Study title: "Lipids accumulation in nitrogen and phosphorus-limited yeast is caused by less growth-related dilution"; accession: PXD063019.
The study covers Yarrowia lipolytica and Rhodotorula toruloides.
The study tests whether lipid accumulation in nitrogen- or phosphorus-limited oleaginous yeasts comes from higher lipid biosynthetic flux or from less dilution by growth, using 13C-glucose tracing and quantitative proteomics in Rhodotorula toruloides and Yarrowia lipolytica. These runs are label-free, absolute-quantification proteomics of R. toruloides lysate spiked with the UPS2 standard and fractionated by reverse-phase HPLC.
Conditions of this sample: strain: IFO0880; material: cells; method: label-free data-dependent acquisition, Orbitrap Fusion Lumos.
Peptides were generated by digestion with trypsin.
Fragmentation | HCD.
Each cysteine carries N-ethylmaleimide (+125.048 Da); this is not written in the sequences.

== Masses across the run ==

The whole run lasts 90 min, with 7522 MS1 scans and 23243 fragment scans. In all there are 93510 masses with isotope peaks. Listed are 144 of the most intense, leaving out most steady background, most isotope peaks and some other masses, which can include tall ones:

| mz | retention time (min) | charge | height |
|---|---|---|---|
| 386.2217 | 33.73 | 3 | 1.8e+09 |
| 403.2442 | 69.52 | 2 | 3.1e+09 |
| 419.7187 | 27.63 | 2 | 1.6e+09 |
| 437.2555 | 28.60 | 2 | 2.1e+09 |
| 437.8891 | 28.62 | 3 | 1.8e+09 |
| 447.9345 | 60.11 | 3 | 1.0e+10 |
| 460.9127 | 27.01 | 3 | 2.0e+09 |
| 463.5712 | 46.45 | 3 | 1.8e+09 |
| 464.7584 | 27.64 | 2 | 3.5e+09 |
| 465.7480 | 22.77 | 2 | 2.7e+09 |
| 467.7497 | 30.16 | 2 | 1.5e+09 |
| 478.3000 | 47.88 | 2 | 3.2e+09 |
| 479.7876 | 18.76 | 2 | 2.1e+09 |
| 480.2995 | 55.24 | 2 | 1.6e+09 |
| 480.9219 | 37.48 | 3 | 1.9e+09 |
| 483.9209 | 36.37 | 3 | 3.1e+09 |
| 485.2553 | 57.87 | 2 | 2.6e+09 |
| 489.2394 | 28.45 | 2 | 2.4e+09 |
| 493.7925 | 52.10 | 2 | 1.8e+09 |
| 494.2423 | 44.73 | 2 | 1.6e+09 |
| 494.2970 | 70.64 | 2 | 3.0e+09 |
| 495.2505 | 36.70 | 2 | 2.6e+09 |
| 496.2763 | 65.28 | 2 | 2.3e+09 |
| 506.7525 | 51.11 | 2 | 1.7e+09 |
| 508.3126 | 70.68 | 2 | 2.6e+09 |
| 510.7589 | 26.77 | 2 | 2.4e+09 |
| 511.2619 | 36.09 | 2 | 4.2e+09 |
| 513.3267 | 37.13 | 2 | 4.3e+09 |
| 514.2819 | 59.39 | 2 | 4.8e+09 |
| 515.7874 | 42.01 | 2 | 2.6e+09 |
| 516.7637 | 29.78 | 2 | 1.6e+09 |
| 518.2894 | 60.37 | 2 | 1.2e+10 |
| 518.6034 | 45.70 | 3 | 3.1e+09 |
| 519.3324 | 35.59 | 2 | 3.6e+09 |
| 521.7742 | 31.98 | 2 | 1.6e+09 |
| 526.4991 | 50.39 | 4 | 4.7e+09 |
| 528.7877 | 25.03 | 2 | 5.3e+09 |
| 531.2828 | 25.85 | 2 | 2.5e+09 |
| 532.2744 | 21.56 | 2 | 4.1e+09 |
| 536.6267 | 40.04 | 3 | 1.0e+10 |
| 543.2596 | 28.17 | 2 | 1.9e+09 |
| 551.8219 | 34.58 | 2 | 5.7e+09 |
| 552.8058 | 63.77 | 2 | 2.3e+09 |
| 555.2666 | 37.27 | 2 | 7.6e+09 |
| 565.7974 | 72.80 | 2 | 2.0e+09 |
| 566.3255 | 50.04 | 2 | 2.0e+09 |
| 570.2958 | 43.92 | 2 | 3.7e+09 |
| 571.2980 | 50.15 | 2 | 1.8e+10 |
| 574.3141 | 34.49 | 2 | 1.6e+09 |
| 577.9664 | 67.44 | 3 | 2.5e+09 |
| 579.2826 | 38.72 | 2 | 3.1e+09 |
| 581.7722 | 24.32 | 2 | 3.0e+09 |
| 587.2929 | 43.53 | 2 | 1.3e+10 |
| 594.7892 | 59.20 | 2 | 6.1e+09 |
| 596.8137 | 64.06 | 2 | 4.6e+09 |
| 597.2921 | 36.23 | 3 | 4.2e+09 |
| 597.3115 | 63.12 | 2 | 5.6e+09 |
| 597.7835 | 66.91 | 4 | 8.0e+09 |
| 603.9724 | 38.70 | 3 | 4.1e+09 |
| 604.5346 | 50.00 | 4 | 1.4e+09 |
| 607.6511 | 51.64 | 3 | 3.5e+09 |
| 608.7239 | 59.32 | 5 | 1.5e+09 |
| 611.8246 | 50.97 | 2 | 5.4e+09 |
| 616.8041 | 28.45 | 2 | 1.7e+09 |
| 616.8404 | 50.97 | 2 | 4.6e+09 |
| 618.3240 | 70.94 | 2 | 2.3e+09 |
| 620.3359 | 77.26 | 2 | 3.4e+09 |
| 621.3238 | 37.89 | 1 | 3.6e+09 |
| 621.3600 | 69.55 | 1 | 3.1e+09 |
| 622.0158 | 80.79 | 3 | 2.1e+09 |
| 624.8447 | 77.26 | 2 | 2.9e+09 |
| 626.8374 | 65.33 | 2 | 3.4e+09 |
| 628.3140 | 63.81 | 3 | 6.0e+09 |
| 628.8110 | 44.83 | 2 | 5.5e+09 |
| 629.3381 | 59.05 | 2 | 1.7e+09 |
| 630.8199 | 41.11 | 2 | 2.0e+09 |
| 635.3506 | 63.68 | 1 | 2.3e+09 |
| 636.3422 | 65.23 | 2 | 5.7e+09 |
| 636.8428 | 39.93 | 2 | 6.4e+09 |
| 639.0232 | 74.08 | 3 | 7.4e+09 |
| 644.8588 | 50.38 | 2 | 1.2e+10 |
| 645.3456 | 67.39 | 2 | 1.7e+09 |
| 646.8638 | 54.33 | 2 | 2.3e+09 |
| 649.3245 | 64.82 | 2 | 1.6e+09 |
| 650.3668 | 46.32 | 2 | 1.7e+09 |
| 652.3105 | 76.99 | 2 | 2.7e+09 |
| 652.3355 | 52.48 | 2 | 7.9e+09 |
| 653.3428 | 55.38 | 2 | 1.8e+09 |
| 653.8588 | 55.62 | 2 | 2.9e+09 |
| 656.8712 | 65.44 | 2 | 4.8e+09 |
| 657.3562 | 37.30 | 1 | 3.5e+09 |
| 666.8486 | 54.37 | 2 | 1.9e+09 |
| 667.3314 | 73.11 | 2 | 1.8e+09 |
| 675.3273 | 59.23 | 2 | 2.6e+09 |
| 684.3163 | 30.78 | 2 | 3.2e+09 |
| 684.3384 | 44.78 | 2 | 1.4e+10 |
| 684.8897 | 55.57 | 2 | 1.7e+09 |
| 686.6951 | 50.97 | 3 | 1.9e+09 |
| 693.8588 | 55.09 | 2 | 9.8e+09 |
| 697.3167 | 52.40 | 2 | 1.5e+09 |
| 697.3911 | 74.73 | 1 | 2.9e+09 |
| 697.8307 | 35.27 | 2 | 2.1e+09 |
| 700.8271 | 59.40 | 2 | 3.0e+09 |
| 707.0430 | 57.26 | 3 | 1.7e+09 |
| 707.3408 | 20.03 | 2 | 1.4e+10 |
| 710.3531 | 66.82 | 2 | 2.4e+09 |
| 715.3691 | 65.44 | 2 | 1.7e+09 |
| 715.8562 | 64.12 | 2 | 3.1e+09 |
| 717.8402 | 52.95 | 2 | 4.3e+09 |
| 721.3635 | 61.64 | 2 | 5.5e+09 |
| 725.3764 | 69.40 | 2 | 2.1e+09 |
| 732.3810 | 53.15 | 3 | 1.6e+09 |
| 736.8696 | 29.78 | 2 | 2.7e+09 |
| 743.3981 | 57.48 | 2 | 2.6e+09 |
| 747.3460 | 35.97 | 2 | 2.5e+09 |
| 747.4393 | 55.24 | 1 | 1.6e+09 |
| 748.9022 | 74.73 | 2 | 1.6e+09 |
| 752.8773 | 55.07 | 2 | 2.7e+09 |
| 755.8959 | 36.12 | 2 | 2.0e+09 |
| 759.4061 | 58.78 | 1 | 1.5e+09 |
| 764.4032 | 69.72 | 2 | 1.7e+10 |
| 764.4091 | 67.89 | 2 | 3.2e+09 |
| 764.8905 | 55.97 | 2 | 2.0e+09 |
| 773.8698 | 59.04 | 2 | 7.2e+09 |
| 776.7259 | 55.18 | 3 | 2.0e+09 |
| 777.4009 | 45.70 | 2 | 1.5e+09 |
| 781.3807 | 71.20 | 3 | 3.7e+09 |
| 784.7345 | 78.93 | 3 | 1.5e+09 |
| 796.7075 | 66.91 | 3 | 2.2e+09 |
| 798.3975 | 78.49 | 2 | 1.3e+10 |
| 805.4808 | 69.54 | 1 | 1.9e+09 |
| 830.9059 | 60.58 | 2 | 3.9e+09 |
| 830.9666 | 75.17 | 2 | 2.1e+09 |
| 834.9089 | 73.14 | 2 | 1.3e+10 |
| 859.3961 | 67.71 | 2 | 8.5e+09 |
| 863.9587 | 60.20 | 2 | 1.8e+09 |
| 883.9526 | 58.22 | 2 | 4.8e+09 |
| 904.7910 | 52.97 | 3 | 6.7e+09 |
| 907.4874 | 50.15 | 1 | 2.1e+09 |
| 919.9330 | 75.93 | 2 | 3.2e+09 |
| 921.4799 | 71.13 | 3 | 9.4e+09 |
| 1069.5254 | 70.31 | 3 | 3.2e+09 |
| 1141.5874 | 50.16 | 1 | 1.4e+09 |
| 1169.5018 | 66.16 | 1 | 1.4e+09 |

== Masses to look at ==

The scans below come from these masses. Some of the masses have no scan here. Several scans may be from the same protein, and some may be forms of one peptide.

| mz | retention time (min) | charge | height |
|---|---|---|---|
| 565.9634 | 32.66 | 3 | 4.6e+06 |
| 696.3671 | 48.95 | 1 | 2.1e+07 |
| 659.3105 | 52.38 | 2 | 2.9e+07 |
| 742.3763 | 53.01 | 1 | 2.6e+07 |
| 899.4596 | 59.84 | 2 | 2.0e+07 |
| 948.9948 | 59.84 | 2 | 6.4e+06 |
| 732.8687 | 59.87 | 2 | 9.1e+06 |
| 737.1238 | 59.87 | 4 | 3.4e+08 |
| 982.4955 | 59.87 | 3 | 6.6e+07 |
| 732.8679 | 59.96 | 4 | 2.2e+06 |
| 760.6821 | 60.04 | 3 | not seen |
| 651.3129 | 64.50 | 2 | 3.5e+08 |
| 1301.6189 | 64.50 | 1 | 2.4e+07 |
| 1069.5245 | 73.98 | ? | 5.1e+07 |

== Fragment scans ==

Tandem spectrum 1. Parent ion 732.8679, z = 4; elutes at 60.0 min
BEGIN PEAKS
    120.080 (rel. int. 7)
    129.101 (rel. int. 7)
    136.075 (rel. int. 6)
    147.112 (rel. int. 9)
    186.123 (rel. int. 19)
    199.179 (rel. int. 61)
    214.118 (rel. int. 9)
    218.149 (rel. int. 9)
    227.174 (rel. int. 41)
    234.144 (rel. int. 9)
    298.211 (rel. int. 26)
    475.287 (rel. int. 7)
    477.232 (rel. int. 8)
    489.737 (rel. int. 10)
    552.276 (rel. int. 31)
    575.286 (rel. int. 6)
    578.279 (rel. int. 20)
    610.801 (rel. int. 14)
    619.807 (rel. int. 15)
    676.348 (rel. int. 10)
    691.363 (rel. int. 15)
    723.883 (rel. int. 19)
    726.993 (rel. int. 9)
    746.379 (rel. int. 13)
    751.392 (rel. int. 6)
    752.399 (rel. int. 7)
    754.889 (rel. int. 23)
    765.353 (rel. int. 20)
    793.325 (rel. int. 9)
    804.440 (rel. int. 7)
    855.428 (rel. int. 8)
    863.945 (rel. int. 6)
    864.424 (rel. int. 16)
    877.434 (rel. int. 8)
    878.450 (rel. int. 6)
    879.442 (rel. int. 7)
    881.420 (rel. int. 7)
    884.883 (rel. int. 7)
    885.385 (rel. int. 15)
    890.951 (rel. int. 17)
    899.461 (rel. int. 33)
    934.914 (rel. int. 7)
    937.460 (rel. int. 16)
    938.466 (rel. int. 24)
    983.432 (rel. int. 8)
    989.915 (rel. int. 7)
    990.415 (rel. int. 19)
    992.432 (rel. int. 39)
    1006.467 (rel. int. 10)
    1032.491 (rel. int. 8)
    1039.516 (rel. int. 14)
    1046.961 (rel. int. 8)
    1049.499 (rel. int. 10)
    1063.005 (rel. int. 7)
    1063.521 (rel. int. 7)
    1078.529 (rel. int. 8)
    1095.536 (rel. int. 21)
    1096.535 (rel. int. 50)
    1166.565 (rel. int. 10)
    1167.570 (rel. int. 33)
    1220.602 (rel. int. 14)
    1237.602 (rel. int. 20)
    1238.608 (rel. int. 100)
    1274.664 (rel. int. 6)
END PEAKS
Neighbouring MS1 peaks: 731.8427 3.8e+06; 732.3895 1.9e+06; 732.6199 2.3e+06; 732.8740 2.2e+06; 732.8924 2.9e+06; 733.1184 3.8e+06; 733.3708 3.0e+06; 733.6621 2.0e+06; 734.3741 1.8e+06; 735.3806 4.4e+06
Candidates, best first: none found

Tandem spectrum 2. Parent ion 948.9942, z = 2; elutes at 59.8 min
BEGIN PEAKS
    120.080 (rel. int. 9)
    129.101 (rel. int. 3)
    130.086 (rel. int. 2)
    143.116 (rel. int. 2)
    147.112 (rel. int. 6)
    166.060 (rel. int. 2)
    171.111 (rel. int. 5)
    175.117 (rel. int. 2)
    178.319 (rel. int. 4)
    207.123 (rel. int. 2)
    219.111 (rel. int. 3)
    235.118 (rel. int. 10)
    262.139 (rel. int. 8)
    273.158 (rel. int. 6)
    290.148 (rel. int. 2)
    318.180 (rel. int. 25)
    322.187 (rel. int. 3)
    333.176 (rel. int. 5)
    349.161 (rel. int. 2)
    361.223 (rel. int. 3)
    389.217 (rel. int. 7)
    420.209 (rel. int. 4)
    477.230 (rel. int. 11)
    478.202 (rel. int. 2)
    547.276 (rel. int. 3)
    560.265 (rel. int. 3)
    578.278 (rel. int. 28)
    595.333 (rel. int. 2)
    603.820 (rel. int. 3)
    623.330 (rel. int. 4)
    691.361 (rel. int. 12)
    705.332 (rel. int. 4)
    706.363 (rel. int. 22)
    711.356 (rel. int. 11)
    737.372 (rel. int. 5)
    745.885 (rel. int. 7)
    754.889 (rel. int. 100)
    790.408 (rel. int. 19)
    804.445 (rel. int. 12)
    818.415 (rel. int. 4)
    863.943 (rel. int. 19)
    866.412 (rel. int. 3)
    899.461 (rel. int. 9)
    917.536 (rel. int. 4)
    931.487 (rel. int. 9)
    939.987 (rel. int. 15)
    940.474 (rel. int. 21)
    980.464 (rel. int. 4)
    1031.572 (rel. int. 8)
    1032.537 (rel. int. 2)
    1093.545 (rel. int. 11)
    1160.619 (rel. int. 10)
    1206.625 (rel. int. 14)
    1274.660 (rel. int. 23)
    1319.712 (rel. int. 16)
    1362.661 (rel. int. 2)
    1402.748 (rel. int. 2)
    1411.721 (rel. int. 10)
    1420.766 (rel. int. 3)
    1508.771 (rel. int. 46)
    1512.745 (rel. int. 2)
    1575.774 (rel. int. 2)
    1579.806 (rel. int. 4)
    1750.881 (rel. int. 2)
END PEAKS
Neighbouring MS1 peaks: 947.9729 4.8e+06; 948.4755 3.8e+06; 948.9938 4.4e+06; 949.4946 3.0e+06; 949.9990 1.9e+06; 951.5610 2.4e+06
Candidates, best first:
1. VAFAPHNENILITGSADK - 0.99
Peak labels: y1 = 147.112 | y2 = 262.139 | y3 = 333.176 | y4 = 420.209 | y5 = 477.230 | y6 = 578.278 | y7 = 691.361 | y8 = 804.445 | y9 = 917.536 | y10 = 1031.572 | y11 = 1160.619 | y12 = 1274.660 | y13 = 1411.721 | y13(2+) = 706.363 | y14 = 1508.771 | y14(2+) = 754.889 | y15 = 1579.806 | y15(2+) = 790.408 | y16(2+) = 863.943 | y17(2+) = 899.461 | b2 = 171.111 | b3 = 318.180 | b4 = 389.217 | b6 = 623.330 | b7 = 737.372 | b8 = 866.412 | b9 = 980.464 | b10 = 1093.545 | b10(2+) = 547.276 | b11 = 1206.625 | b11(2+) = 603.820 | b12 = 1319.712 | b13 = 1420.766 | b17 = 1750.881 | y1-H2O = 129.101 | y1-NH3 = 130.086 | y6-H2O = 560.265 | y14-H2O(2+) = 745.885 | b13-H2O = 1402.748 | a2 = 143.116 | a4 = 361.223 | a6 = 595.333 | parent-H2O(2+) = 939.987 | parent-NH3(2+) = 940.474 | internal-PH-CO = 207.123 | internal-AF = 219.111 | internal-PH = 235.118 | internal-AFA = 290.148 | internal-PHN = 349.161 | internal-PHNE = 478.202 | internal-PHNENI = 705.332 | imm. F = 120.080

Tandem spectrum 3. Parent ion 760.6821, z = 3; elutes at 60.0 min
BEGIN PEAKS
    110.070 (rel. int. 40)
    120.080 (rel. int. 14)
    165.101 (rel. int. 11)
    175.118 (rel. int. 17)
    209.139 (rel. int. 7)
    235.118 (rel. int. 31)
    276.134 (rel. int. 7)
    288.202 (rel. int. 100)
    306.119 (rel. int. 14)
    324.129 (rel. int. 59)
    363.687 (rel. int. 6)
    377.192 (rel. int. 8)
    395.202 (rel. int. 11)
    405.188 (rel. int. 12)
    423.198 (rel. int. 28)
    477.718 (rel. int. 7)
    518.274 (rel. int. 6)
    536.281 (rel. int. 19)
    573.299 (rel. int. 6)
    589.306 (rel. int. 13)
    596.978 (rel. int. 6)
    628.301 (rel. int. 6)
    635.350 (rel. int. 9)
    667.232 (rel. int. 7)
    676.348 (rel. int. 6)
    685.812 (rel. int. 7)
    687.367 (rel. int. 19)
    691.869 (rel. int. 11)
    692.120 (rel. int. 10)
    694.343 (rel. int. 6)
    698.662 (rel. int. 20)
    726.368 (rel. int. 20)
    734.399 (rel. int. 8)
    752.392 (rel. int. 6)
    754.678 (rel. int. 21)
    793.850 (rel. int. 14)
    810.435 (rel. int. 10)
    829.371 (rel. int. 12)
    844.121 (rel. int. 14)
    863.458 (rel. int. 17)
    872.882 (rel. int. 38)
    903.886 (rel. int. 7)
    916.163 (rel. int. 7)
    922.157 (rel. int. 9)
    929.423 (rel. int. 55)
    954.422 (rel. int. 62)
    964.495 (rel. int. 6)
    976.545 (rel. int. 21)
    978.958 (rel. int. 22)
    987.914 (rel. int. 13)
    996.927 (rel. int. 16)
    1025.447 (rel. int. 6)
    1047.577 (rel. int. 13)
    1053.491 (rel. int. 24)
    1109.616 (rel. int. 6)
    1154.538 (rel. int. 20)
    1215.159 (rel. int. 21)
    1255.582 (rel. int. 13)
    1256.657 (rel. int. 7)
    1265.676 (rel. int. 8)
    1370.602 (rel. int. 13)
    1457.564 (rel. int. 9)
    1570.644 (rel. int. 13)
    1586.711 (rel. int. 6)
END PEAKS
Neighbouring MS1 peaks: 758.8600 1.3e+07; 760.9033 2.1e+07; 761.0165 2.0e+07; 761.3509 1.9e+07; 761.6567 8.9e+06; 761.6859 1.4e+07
Candidates, best first:
1. EGHVLSASEDTTVCHWDIR - 0.99
Peak labels: y1 = 175.118 | y2 = 288.202 | y4 = 589.306 | y5 = 726.368 | y5(2+) = 363.687 | y6 = 954.422 | y6(2+) = 477.718 | y7 = 1053.491 | y8 = 1154.538 | y9 = 1255.582 | y9(2+) = 628.301 | y10 = 1370.602 | y10(2+) = 685.812 | y12 = 1586.711 | y12(2+) = 793.850 | y13(2+) = 829.371 | y14(2+) = 872.882 | y15(2+) = 929.423 | y16(2+) = 978.958 | y17(3+) = 698.662 | b3 = 324.129 | b4 = 423.198 | b5 = 536.281 | b7 = 694.343 | b10 = 1025.447 | b17(2+) = 996.927 | b3-H2O = 306.119 | b4-H2O = 405.188 | b5-H2O = 518.274 | b7-H2O = 676.348 | b17-H2O(2+) = 987.914 | a4 = 395.202 | parent-H2O(3+) = 754.678 | internal-CHWD = 667.232 | imm. H = 110.070

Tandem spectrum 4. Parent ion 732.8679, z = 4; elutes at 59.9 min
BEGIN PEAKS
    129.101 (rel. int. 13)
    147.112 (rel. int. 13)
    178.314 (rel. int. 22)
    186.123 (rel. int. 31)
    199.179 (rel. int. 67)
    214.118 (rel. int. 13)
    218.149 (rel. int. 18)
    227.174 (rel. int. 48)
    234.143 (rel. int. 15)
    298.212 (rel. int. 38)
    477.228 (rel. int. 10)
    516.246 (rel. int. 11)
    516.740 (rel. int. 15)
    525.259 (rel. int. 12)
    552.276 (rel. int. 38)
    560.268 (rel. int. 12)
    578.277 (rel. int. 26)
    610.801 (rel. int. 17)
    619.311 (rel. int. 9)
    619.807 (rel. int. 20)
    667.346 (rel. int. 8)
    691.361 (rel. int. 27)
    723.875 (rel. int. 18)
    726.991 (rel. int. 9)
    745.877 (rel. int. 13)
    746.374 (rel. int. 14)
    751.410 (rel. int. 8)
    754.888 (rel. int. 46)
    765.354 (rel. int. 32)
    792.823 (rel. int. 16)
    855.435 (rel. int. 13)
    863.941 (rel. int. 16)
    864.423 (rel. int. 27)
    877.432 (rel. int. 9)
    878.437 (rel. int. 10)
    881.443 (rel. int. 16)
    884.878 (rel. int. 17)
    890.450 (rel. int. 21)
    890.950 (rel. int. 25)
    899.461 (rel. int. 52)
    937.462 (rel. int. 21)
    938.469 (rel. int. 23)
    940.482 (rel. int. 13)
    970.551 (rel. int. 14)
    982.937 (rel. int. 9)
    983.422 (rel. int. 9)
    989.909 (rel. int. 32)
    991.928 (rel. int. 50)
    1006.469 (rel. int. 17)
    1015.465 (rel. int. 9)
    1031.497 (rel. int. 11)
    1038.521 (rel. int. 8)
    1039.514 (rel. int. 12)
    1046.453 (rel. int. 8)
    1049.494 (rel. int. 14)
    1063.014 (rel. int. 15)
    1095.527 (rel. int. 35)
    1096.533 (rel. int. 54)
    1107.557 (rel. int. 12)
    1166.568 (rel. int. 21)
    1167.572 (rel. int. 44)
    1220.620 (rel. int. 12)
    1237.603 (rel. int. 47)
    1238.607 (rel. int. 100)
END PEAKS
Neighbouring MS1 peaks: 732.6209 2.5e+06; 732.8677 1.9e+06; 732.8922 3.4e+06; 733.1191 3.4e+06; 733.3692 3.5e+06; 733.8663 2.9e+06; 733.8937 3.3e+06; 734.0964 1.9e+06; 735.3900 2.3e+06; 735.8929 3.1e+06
Candidates, best first: no peptide assigned

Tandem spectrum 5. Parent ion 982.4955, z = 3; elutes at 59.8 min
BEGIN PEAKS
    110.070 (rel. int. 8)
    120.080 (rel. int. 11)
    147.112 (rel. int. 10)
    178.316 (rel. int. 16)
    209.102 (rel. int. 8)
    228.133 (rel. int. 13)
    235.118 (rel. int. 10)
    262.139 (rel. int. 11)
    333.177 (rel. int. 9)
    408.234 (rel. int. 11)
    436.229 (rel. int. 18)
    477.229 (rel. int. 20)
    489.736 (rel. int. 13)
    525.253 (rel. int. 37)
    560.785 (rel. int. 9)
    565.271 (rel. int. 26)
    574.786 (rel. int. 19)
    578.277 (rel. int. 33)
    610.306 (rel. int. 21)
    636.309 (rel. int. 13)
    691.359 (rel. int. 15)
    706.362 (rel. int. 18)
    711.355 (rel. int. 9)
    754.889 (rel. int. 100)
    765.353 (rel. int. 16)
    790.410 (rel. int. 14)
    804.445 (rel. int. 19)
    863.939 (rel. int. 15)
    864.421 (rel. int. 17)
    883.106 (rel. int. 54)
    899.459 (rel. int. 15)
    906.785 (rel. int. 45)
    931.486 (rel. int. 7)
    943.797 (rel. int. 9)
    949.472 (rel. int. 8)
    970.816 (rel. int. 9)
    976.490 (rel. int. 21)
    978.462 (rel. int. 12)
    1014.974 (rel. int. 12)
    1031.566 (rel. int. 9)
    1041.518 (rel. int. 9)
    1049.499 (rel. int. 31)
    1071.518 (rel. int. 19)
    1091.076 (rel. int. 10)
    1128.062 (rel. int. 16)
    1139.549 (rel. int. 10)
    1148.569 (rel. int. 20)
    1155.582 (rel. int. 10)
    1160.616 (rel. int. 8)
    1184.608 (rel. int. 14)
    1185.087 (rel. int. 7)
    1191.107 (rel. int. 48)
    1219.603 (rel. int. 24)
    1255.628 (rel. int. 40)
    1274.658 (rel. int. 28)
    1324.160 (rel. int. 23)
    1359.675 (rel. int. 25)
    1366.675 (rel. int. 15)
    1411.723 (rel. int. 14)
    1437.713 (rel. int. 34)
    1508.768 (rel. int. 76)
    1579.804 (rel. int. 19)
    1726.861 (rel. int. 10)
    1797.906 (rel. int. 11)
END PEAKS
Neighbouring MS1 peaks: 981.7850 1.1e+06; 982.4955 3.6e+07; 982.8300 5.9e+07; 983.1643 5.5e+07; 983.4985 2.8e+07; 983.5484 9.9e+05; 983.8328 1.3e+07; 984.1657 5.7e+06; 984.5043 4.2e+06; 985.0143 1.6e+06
Compared with scan 2, the neutral mass is about 1048.49 Da heavier. The two peak together, so the shorter may have broken off the longer in the ion source. Recurring here: scan 2's y13, y13(2+), y14, y14(2+), y15, y15(2+), y16(2+) and y17(2+). Moved by the same mass, divided by the ion's charge: scan 2's b2 to 1219.603 (b12 here), b3 to 1366.675 (b13 here), b4 to 1437.713 (b14 here), b10(2+) to 1071.518 (b20(2+) here), b11(2+) to 1128.062 (b21(2+) here).
Candidates, best first:
1. VQAHEAEVNAVAFAPHNENILITGSADK - 0.99
Peak labels: y1 = 147.112 | y2 = 262.139 | y3 = 333.177 | y5 = 477.229 | y6 = 578.277 | y7 = 691.359 | y8 = 804.445 | y10 = 1031.566 | y11 = 1160.616 | y12 = 1274.658 | y13 = 1411.723 | y13(2+) = 706.362 | y14 = 1508.768 | y14(2+) = 754.889 | y15 = 1579.804 | y15(2+) = 790.410 | y16 = 1726.861 | y16(2+) = 863.939 | y17 = 1797.906 | y17(2+) = 899.459 | y21(2+) = 1091.076 | y22(2+) = 1155.582 | y23(2+) = 1191.107 | y24(2+) = 1255.628 | y25(2+) = 1324.160 | y25(3+) = 883.106 | y26(2+) = 1359.675 | y26(3+) = 906.785 | y27(3+) = 949.472 | b2 = 228.133 | b4 = 436.229 | b5 = 565.271 | b6 = 636.309 | b7 = 765.353 | b8 = 864.421 | b9 = 978.462 | b9(2+) = 489.736 | b10 = 1049.499 | b10(2+) = 525.253 | b11 = 1148.569 | b11(2+) = 574.786 | b12 = 1219.603 | b12(2+) = 610.306 | b13 = 1366.675 | b14 = 1437.713 | b19(2+) = 1014.974 | b20(2+) = 1071.518 | b21(2+) = 1128.062 | b22(2+) = 1184.608 | a4 = 408.234 | parent-H2O(3+) = 976.490 | internal-AH = 209.102 | internal-PH = 235.118 | imm. H = 110.070 | imm. F = 120.080

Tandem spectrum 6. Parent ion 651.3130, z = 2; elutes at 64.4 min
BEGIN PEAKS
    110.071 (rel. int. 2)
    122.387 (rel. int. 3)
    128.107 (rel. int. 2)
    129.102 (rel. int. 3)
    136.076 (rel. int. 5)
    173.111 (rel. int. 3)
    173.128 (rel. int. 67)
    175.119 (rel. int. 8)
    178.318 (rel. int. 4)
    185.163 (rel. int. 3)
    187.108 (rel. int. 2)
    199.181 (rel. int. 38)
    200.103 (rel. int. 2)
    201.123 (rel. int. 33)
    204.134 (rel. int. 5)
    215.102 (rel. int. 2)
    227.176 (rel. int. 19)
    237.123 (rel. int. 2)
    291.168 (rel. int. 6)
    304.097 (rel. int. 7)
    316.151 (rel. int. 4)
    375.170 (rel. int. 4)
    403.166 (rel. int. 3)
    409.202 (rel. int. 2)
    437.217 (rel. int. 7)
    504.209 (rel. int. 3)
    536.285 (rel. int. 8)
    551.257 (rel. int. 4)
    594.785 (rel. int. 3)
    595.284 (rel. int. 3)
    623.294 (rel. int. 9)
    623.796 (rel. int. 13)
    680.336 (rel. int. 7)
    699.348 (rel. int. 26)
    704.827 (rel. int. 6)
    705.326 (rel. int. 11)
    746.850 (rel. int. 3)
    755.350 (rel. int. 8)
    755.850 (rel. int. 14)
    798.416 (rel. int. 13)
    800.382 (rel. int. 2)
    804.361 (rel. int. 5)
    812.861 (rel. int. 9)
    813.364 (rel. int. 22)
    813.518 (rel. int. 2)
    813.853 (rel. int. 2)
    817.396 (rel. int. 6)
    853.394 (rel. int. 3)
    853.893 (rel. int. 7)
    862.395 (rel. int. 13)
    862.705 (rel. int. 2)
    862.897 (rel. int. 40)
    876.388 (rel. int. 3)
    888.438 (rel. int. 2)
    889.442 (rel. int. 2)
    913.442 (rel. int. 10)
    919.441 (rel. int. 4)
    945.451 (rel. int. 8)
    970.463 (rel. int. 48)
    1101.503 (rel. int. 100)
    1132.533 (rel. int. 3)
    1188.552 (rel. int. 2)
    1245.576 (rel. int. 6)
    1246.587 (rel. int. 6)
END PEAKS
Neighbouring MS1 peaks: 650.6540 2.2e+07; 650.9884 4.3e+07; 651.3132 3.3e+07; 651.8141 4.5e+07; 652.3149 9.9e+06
Candidates, best first:
1. TVMGDVYVFDR - 0.99
Peak labels: y1 = 175.119 | y3 = 437.217 | y4 = 536.285 | y5 = 699.348 | y6 = 798.416 | y7 = 913.442 | y8 = 970.463 | y9 = 1101.503 | y9(2+) = 551.257 | b2 = 201.123 | b5 = 504.209 | a2 = 173.128 | internal-DV-CO = 187.108 | internal-DV = 215.102 | internal-MGD = 304.097 | internal-VMGD = 403.166 | imm. Y = 136.076
Likely interfering peptide: IIVDTYGGWGAHGGGAFSGK, charge 3, m/z 650.65; its peaks: y2 = 204.134 | b2 = 227.176 | y3 = 291.168 | y8 = 680.336 | y9 = 817.396 | y10 = 888.438 | y11 = 945.451 | y13 = 1188.552 | y14 = 1245.576

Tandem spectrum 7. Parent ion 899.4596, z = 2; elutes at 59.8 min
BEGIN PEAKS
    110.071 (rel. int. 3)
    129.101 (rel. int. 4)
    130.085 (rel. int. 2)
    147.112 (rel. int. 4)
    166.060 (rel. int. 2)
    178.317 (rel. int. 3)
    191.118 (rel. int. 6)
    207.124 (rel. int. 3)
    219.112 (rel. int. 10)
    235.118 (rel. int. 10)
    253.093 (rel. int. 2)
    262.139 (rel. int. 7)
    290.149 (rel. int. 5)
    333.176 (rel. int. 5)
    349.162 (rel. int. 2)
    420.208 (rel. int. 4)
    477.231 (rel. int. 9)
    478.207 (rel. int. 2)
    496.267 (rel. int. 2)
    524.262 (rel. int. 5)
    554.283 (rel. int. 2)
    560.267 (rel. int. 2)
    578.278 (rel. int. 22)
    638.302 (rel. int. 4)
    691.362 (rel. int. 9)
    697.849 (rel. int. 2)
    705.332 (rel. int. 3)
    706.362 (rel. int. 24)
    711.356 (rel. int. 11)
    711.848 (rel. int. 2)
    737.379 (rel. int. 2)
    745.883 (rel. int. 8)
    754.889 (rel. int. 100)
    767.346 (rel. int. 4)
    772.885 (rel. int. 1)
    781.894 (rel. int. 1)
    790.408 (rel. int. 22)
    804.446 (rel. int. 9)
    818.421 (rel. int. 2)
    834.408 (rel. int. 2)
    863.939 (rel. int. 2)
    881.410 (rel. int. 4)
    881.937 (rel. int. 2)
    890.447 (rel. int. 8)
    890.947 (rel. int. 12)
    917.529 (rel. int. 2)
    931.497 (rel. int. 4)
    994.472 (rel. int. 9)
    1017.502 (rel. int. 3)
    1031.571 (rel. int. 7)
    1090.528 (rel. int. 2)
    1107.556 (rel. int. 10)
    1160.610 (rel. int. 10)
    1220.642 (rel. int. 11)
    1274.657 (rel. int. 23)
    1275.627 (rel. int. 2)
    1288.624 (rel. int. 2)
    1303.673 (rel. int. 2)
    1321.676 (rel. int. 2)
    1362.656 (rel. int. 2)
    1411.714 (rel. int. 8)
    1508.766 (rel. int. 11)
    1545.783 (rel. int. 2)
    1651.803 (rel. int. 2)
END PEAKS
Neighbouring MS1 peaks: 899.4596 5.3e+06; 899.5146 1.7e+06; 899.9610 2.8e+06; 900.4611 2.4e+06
Relative to scan 2, this peptide measures about 99.07 Da lighter. The two peak together, so the shorter may have broken off the longer in the ion source. The peaks in common include scan 2's y11, y12, y13, y13(2+), y14, y14(2+), y15(2+) and y16(2+). Moved by the same mass: scan 2's b3 to 219.112 (b2 here), b4 to 290.149 (b3 here), b6 to 524.262 (b5 here), b7 to 638.302 (b6 here), b8 to 767.346 (b7 here).
Candidates, best first:
1. AFAPHNENILITGSADK - 0.99
Peak labels: y1 = 147.112 | y2 = 262.139 | y3 = 333.176 | y4 = 420.208 | y5 = 477.231 | y6 = 578.278 | y7 = 691.362 | y8 = 804.446 | y9 = 917.529 | y10 = 1031.571 | y11 = 1160.610 | y12 = 1274.657 | y13 = 1411.714 | y13(2+) = 706.362 | y14 = 1508.766 | y14(2+) = 754.889 | y15(2+) = 790.408 | y16(2+) = 863.939 | b2 = 219.112 | b3 = 290.149 | b5 = 524.262 | b6 = 638.302 | b7 = 767.346 | b9 = 994.472 | b10 = 1107.556 | b10(2+) = 554.283 | b11 = 1220.642 | b12 = 1321.676 | b16 = 1651.803 | y1-H2O = 129.101 | y1-NH3 = 130.085 | y6-H2O = 560.267 | y13-NH3(2+) = 697.849 | y14-H2O(2+) = 745.883 | y15-NH3(2+) = 781.894 | b10-NH3 = 1090.528 | b12-H2O = 1303.673 | a2 = 191.118 | a5 = 496.267 | parent-H2O(2+) = 890.447 | parent-NH3(2+) = 890.947 | internal-PH-CO = 207.124 | internal-PH = 235.118 | internal-PHN = 349.162 | internal-PHNE = 478.207 | internal-PHNENI = 705.332 | imm. H = 110.071

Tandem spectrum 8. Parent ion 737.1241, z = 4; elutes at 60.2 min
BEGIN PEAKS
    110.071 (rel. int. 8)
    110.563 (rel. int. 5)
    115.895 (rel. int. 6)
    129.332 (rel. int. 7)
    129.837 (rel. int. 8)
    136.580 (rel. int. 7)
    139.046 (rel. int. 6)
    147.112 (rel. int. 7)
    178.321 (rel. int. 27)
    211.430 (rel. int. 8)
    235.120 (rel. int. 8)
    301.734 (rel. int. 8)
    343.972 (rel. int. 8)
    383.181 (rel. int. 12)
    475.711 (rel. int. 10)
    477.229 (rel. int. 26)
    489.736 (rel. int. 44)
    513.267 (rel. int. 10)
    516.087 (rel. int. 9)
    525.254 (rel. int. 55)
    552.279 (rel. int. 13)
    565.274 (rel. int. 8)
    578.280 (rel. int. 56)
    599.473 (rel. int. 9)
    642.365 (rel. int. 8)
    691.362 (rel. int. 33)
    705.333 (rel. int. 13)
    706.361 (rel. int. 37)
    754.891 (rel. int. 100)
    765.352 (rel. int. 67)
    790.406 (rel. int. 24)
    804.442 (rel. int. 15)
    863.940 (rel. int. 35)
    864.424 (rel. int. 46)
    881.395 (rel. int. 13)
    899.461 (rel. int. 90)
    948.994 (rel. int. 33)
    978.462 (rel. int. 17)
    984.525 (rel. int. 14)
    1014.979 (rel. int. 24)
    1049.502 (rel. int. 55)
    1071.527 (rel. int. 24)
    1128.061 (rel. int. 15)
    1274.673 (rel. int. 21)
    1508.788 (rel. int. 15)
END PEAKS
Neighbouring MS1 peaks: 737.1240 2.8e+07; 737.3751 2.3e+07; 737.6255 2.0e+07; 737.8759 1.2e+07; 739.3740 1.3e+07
The same neutral mass as scan 5, at another charge and at about the same time. Recurring here: scan 5's y8, y12, y13(2+), y14, y14(2+), y15(2+), y16(2+) and y17(2+).
Candidates, best first:
1. VQAHEAEVNAVAFAPHNENILITGSADK - 0.99
Peak labels: y1 = 147.112 | y5 = 477.229 | y6 = 578.280 | y7 = 691.362 | y8 = 804.442 | y12 = 1274.673 | y13(2+) = 706.361 | y14 = 1508.788 | y14(2+) = 754.891 | y15(2+) = 790.406 | y16(2+) = 863.940 | y17(2+) = 899.461 | y18(2+) = 948.994 | y19(2+) = 984.525 | b5 = 565.274 | b7 = 765.352 | b7(2+) = 383.181 | b8 = 864.424 | b9 = 978.462 | b9(2+) = 489.736 | b10 = 1049.502 | b10(2+) = 525.254 | b19(2+) = 1014.979 | b20(2+) = 1071.527 | b21(2+) = 1128.061 | internal-PH = 235.120 | internal-PHNENI = 705.333 | imm. H = 110.071

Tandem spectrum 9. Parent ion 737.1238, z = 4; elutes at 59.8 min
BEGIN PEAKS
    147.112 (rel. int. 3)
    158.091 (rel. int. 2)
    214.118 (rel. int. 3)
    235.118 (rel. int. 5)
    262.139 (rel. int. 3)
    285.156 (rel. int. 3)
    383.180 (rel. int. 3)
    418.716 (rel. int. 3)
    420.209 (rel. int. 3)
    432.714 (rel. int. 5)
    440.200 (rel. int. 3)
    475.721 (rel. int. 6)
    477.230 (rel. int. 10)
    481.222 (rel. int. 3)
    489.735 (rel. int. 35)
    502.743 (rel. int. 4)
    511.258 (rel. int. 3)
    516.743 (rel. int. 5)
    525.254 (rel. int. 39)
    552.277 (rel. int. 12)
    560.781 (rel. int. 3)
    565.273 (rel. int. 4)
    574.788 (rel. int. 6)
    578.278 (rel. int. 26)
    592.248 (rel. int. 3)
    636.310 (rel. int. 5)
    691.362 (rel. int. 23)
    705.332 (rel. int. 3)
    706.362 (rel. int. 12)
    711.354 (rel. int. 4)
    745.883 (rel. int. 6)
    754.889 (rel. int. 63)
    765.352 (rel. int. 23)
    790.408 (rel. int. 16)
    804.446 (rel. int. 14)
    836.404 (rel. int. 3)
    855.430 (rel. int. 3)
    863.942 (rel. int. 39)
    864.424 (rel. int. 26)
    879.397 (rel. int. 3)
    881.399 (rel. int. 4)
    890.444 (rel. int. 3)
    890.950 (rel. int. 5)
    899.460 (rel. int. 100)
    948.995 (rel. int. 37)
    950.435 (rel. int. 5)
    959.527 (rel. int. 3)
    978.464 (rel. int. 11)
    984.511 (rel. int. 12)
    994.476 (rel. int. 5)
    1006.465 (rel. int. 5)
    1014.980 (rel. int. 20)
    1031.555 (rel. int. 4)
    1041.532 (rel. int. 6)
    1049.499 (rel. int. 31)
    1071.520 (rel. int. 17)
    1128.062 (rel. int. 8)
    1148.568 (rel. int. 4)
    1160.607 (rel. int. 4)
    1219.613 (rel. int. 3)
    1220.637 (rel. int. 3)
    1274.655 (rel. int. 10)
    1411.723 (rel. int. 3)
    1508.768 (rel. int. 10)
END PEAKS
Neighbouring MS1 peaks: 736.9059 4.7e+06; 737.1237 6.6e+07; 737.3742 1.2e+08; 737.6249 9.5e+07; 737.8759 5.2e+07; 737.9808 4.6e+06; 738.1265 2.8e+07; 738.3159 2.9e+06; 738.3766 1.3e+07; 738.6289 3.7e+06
Same precursor as scan 8 and at about the same time. Recurring here: that scan's y13(2+), y14, y14(2+), y15(2+), y16(2+), y17(2+), y18(2+) and y19(2+).
Candidates, best first:
1. VQAHEAEVNAVAFAPHNENILITGSADK - 0.99
Peak labels: y1 = 147.112 | y2 = 262.139 | y4 = 420.209 | y5 = 477.230 | y6 = 578.278 | y7 = 691.362 | y8 = 804.446 | y11 = 1160.607 | y12 = 1274.655 | y13 = 1411.723 | y13(2+) = 706.362 | y14 = 1508.768 | y14(2+) = 754.889 | y15(2+) = 790.408 | y16(2+) = 863.942 | y17(2+) = 899.460 | y18(2+) = 948.995 | y19(2+) = 984.511 | y20(2+) = 1041.532 | b5 = 565.273 | b6 = 636.310 | b7 = 765.352 | b7(2+) = 383.180 | b8 = 864.424 | b8(2+) = 432.714 | b9 = 978.464 | b9(2+) = 489.735 | b10 = 1049.499 | b10(2+) = 525.254 | b11 = 1148.568 | b11(2+) = 574.788 | b12 = 1219.613 | b19(2+) = 1014.980 | b20(2+) = 1071.520 | b21(2+) = 1128.062 | y14-H2O(2+) = 745.883 | y16-NH3(2+) = 855.430 | y17-NH3(2+) = 890.950 | b9-NH3(2+) = 481.222 | b10-NH3(2+) = 516.743 | b19-NH3(2+) = 1006.465 | internal-VN = 214.118 | internal-PH = 235.118 | internal-VNA = 285.156 | internal-PHNEN = 592.248 | internal-PHNENI = 705.332

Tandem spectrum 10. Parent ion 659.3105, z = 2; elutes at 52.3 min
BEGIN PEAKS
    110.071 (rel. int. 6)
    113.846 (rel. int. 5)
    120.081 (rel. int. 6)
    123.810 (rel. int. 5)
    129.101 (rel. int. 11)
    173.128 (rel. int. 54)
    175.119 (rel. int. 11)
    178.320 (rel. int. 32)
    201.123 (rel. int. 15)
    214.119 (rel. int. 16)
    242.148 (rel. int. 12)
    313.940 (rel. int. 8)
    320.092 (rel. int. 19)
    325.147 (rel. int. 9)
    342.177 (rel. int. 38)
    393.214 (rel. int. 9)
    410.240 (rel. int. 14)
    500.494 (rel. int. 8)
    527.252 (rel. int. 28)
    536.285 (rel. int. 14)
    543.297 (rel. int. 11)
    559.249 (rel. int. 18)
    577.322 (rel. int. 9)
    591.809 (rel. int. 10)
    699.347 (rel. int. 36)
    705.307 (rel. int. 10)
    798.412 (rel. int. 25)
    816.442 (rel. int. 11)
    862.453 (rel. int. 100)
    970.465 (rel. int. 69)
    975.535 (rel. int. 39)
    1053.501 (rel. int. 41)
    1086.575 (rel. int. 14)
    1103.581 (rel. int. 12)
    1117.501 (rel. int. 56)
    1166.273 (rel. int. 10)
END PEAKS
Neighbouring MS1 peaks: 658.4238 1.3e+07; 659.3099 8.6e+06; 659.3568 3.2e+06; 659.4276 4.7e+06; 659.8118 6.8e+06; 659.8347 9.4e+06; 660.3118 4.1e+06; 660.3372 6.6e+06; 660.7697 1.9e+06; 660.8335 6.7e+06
Compared with scan 6, the neutral mass is about 16.00 Da heavier. The peaks in common include scan 6's b2, y1, y4, y5, y6 and y8. Shifted by that mass, divided by the ion's charge: scan 6's y9 to 1117.501, y9(2+) to 559.249.
Candidates, best first:
1. TVM[Oxidation]GDVYVFDR - 0.99
Peak labels: y1 = 175.119 | y4 = 536.285 | y5 = 699.347 | y6 = 798.412 | y8 = 970.465 | y9 = 1117.501 | y9(2+) = 559.249 | b2 = 201.123 | y9-CH4SO = 1053.501 | y9-CH4SO(2+) = 527.252 | a2 = 173.128 | internal-M[Oxidation]GD = 320.092 | imm. F = 120.081

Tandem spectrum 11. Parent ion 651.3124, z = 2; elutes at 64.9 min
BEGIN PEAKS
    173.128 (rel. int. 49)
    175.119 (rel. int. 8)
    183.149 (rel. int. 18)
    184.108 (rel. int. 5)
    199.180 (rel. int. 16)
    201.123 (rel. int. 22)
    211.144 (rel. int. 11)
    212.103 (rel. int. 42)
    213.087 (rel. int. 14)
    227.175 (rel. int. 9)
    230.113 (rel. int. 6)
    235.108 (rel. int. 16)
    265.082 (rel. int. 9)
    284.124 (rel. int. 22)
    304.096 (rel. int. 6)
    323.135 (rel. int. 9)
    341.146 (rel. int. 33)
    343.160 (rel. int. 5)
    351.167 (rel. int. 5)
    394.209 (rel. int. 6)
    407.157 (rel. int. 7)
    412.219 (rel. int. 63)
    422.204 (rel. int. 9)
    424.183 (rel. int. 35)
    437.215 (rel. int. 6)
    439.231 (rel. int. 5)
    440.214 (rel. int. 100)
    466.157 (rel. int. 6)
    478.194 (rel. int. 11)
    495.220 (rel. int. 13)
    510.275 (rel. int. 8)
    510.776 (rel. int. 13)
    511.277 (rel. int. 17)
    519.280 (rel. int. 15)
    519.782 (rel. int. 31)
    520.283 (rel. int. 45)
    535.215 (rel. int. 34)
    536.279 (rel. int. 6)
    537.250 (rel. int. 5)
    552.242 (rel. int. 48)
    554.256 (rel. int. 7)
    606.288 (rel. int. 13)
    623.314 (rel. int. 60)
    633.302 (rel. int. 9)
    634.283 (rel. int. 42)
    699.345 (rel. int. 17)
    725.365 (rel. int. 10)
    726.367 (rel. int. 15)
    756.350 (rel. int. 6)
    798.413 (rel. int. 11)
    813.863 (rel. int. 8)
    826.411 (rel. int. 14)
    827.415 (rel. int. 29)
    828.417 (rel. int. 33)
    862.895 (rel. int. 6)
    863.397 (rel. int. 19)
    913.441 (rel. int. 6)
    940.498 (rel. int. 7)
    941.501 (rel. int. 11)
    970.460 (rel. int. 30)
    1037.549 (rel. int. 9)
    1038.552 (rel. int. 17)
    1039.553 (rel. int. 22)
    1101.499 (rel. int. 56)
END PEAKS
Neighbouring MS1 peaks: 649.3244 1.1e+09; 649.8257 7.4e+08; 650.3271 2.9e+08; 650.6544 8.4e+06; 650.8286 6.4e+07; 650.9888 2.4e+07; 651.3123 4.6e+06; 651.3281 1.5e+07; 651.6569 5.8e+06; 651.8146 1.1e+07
Same precursor as scan 6. Recurring here: scan 6's y1, y3, y4, y5, y6, y7, y8 and y9.
Candidates, best first:
1. TVMGDVYVFDR - 0.99
Peak labels: y1 = 175.119 | y3 = 437.215 | y4 = 536.279 | y5 = 699.345 | y6 = 798.413 | y7 = 913.441 | y8 = 970.460 | y9 = 1101.499 | b2 = 201.123 | a2 = 173.128

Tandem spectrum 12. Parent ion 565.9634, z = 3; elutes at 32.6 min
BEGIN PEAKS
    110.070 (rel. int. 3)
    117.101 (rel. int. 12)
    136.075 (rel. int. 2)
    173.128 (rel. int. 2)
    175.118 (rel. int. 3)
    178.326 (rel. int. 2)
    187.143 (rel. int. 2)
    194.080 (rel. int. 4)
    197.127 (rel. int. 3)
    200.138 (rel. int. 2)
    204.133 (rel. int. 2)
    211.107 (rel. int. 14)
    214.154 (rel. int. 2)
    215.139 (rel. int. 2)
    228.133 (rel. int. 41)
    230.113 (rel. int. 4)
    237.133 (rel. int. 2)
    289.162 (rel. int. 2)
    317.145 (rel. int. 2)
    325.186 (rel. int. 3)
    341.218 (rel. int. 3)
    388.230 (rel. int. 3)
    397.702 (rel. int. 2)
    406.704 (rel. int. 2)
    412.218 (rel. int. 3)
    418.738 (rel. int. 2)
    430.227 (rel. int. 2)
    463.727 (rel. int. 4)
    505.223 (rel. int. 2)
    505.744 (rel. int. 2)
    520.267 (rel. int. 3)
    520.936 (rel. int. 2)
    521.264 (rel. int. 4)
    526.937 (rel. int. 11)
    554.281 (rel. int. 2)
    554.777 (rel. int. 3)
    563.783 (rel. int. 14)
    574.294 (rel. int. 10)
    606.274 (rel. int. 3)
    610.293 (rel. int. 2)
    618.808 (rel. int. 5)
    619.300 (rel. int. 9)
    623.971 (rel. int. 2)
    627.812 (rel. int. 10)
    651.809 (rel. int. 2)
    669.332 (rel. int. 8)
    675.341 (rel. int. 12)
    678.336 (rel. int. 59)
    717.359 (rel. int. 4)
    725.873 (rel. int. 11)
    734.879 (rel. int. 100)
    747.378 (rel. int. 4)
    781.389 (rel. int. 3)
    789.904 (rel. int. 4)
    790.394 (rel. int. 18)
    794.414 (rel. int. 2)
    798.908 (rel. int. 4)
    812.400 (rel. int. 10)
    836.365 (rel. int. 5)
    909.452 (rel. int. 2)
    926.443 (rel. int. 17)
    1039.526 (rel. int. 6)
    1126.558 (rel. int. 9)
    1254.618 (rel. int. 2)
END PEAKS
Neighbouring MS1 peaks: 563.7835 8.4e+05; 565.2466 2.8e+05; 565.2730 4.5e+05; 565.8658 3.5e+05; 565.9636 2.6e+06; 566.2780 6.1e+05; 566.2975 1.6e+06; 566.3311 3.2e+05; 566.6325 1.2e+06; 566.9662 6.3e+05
Candidates, best first:
1. VQITQSINHTGEVNR - 0.99
Peak labels: y1 = 175.118 | y2 = 289.162 | y3 = 388.230 | y5 = 574.294 | y6 = 675.341 | y7 = 812.400 | y7(2+) = 406.704 | y8 = 926.443 | y8(2+) = 463.727 | y9 = 1039.526 | y9(2+) = 520.267 | y10 = 1126.558 | y10(2+) = 563.783 | y11 = 1254.618 | y11(2+) = 627.812 | y12(2+) = 678.336 | y13(2+) = 734.879 | y14(2+) = 798.908 | b2 = 228.133 | b3 = 341.218 | y7-H2O(2+) = 397.702 | y10-H2O(2+) = 554.777 | y11-H2O(2+) = 618.808 | y11-NH3(2+) = 619.300 | y12-H2O(2+) = 669.332 | y13-H2O(2+) = 725.873 | y14-H2O(2+) = 789.904 | y14-NH3(2+) = 790.394 | b2-NH3 = 211.107 | a2 = 200.138 | internal-IT-CO = 187.143 | internal-IT-H2O = 197.127 | internal-IT = 215.139 | internal-TQ = 230.113 | internal-TQS = 317.145 | internal-ITQS = 430.227 | imm. H = 110.070

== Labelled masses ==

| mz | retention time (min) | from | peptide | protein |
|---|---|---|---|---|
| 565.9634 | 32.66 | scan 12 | VQITQSINHTGEVNR | RHTO0S03e11672g1_1 (A0A061AM70) |
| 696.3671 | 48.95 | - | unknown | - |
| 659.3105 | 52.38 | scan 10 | TVM[Oxidation]GDVYVFDR | RHTO0S03e11672g1_1 (A0A061AM70) |
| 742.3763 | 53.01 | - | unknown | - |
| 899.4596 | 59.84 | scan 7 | AFAPHNENILITGSADK | RHTO0S03e11672g1_1 (A0A061AM70) |
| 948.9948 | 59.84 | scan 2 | VAFAPHNENILITGSADK | RHTO0S03e11672g1_1 (A0A061AM70) |
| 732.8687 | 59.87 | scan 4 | unknown | - |
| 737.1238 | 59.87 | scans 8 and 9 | VQAHEAEVNAVAFAPHNENILITGSADK | RHTO0S03e11672g1_1 (A0A061AM70) |
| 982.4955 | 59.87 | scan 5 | VQAHEAEVNAVAFAPHNENILITGSADK | RHTO0S03e11672g1_1 (A0A061AM70) |
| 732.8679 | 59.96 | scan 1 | unknown | - |
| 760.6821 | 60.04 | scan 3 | EGHVLSASEDTTVCHWDIR | RHTO0S03e11672g1_1 (A0A061AM70) |
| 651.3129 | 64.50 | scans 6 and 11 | TVMGDVYVFDR | RHTO0S03e11672g1_1 (A0A061AM70) |
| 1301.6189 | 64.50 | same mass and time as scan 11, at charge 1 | TVMGDVYVFDR | RHTO0S03e11672g1_1 (A0A061AM70) |
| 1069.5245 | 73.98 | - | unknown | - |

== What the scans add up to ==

- Scans 2, 3, 5, 6, 7, 8, 9, 10, 11 and 12: 6 peptides of RHTO0S03e11672g1_1 (RHTO0S_03e11672g, A0A061AM70). These scans cover residues 114-128, 143-153, 190-208 and 270-297 of its 422 residues.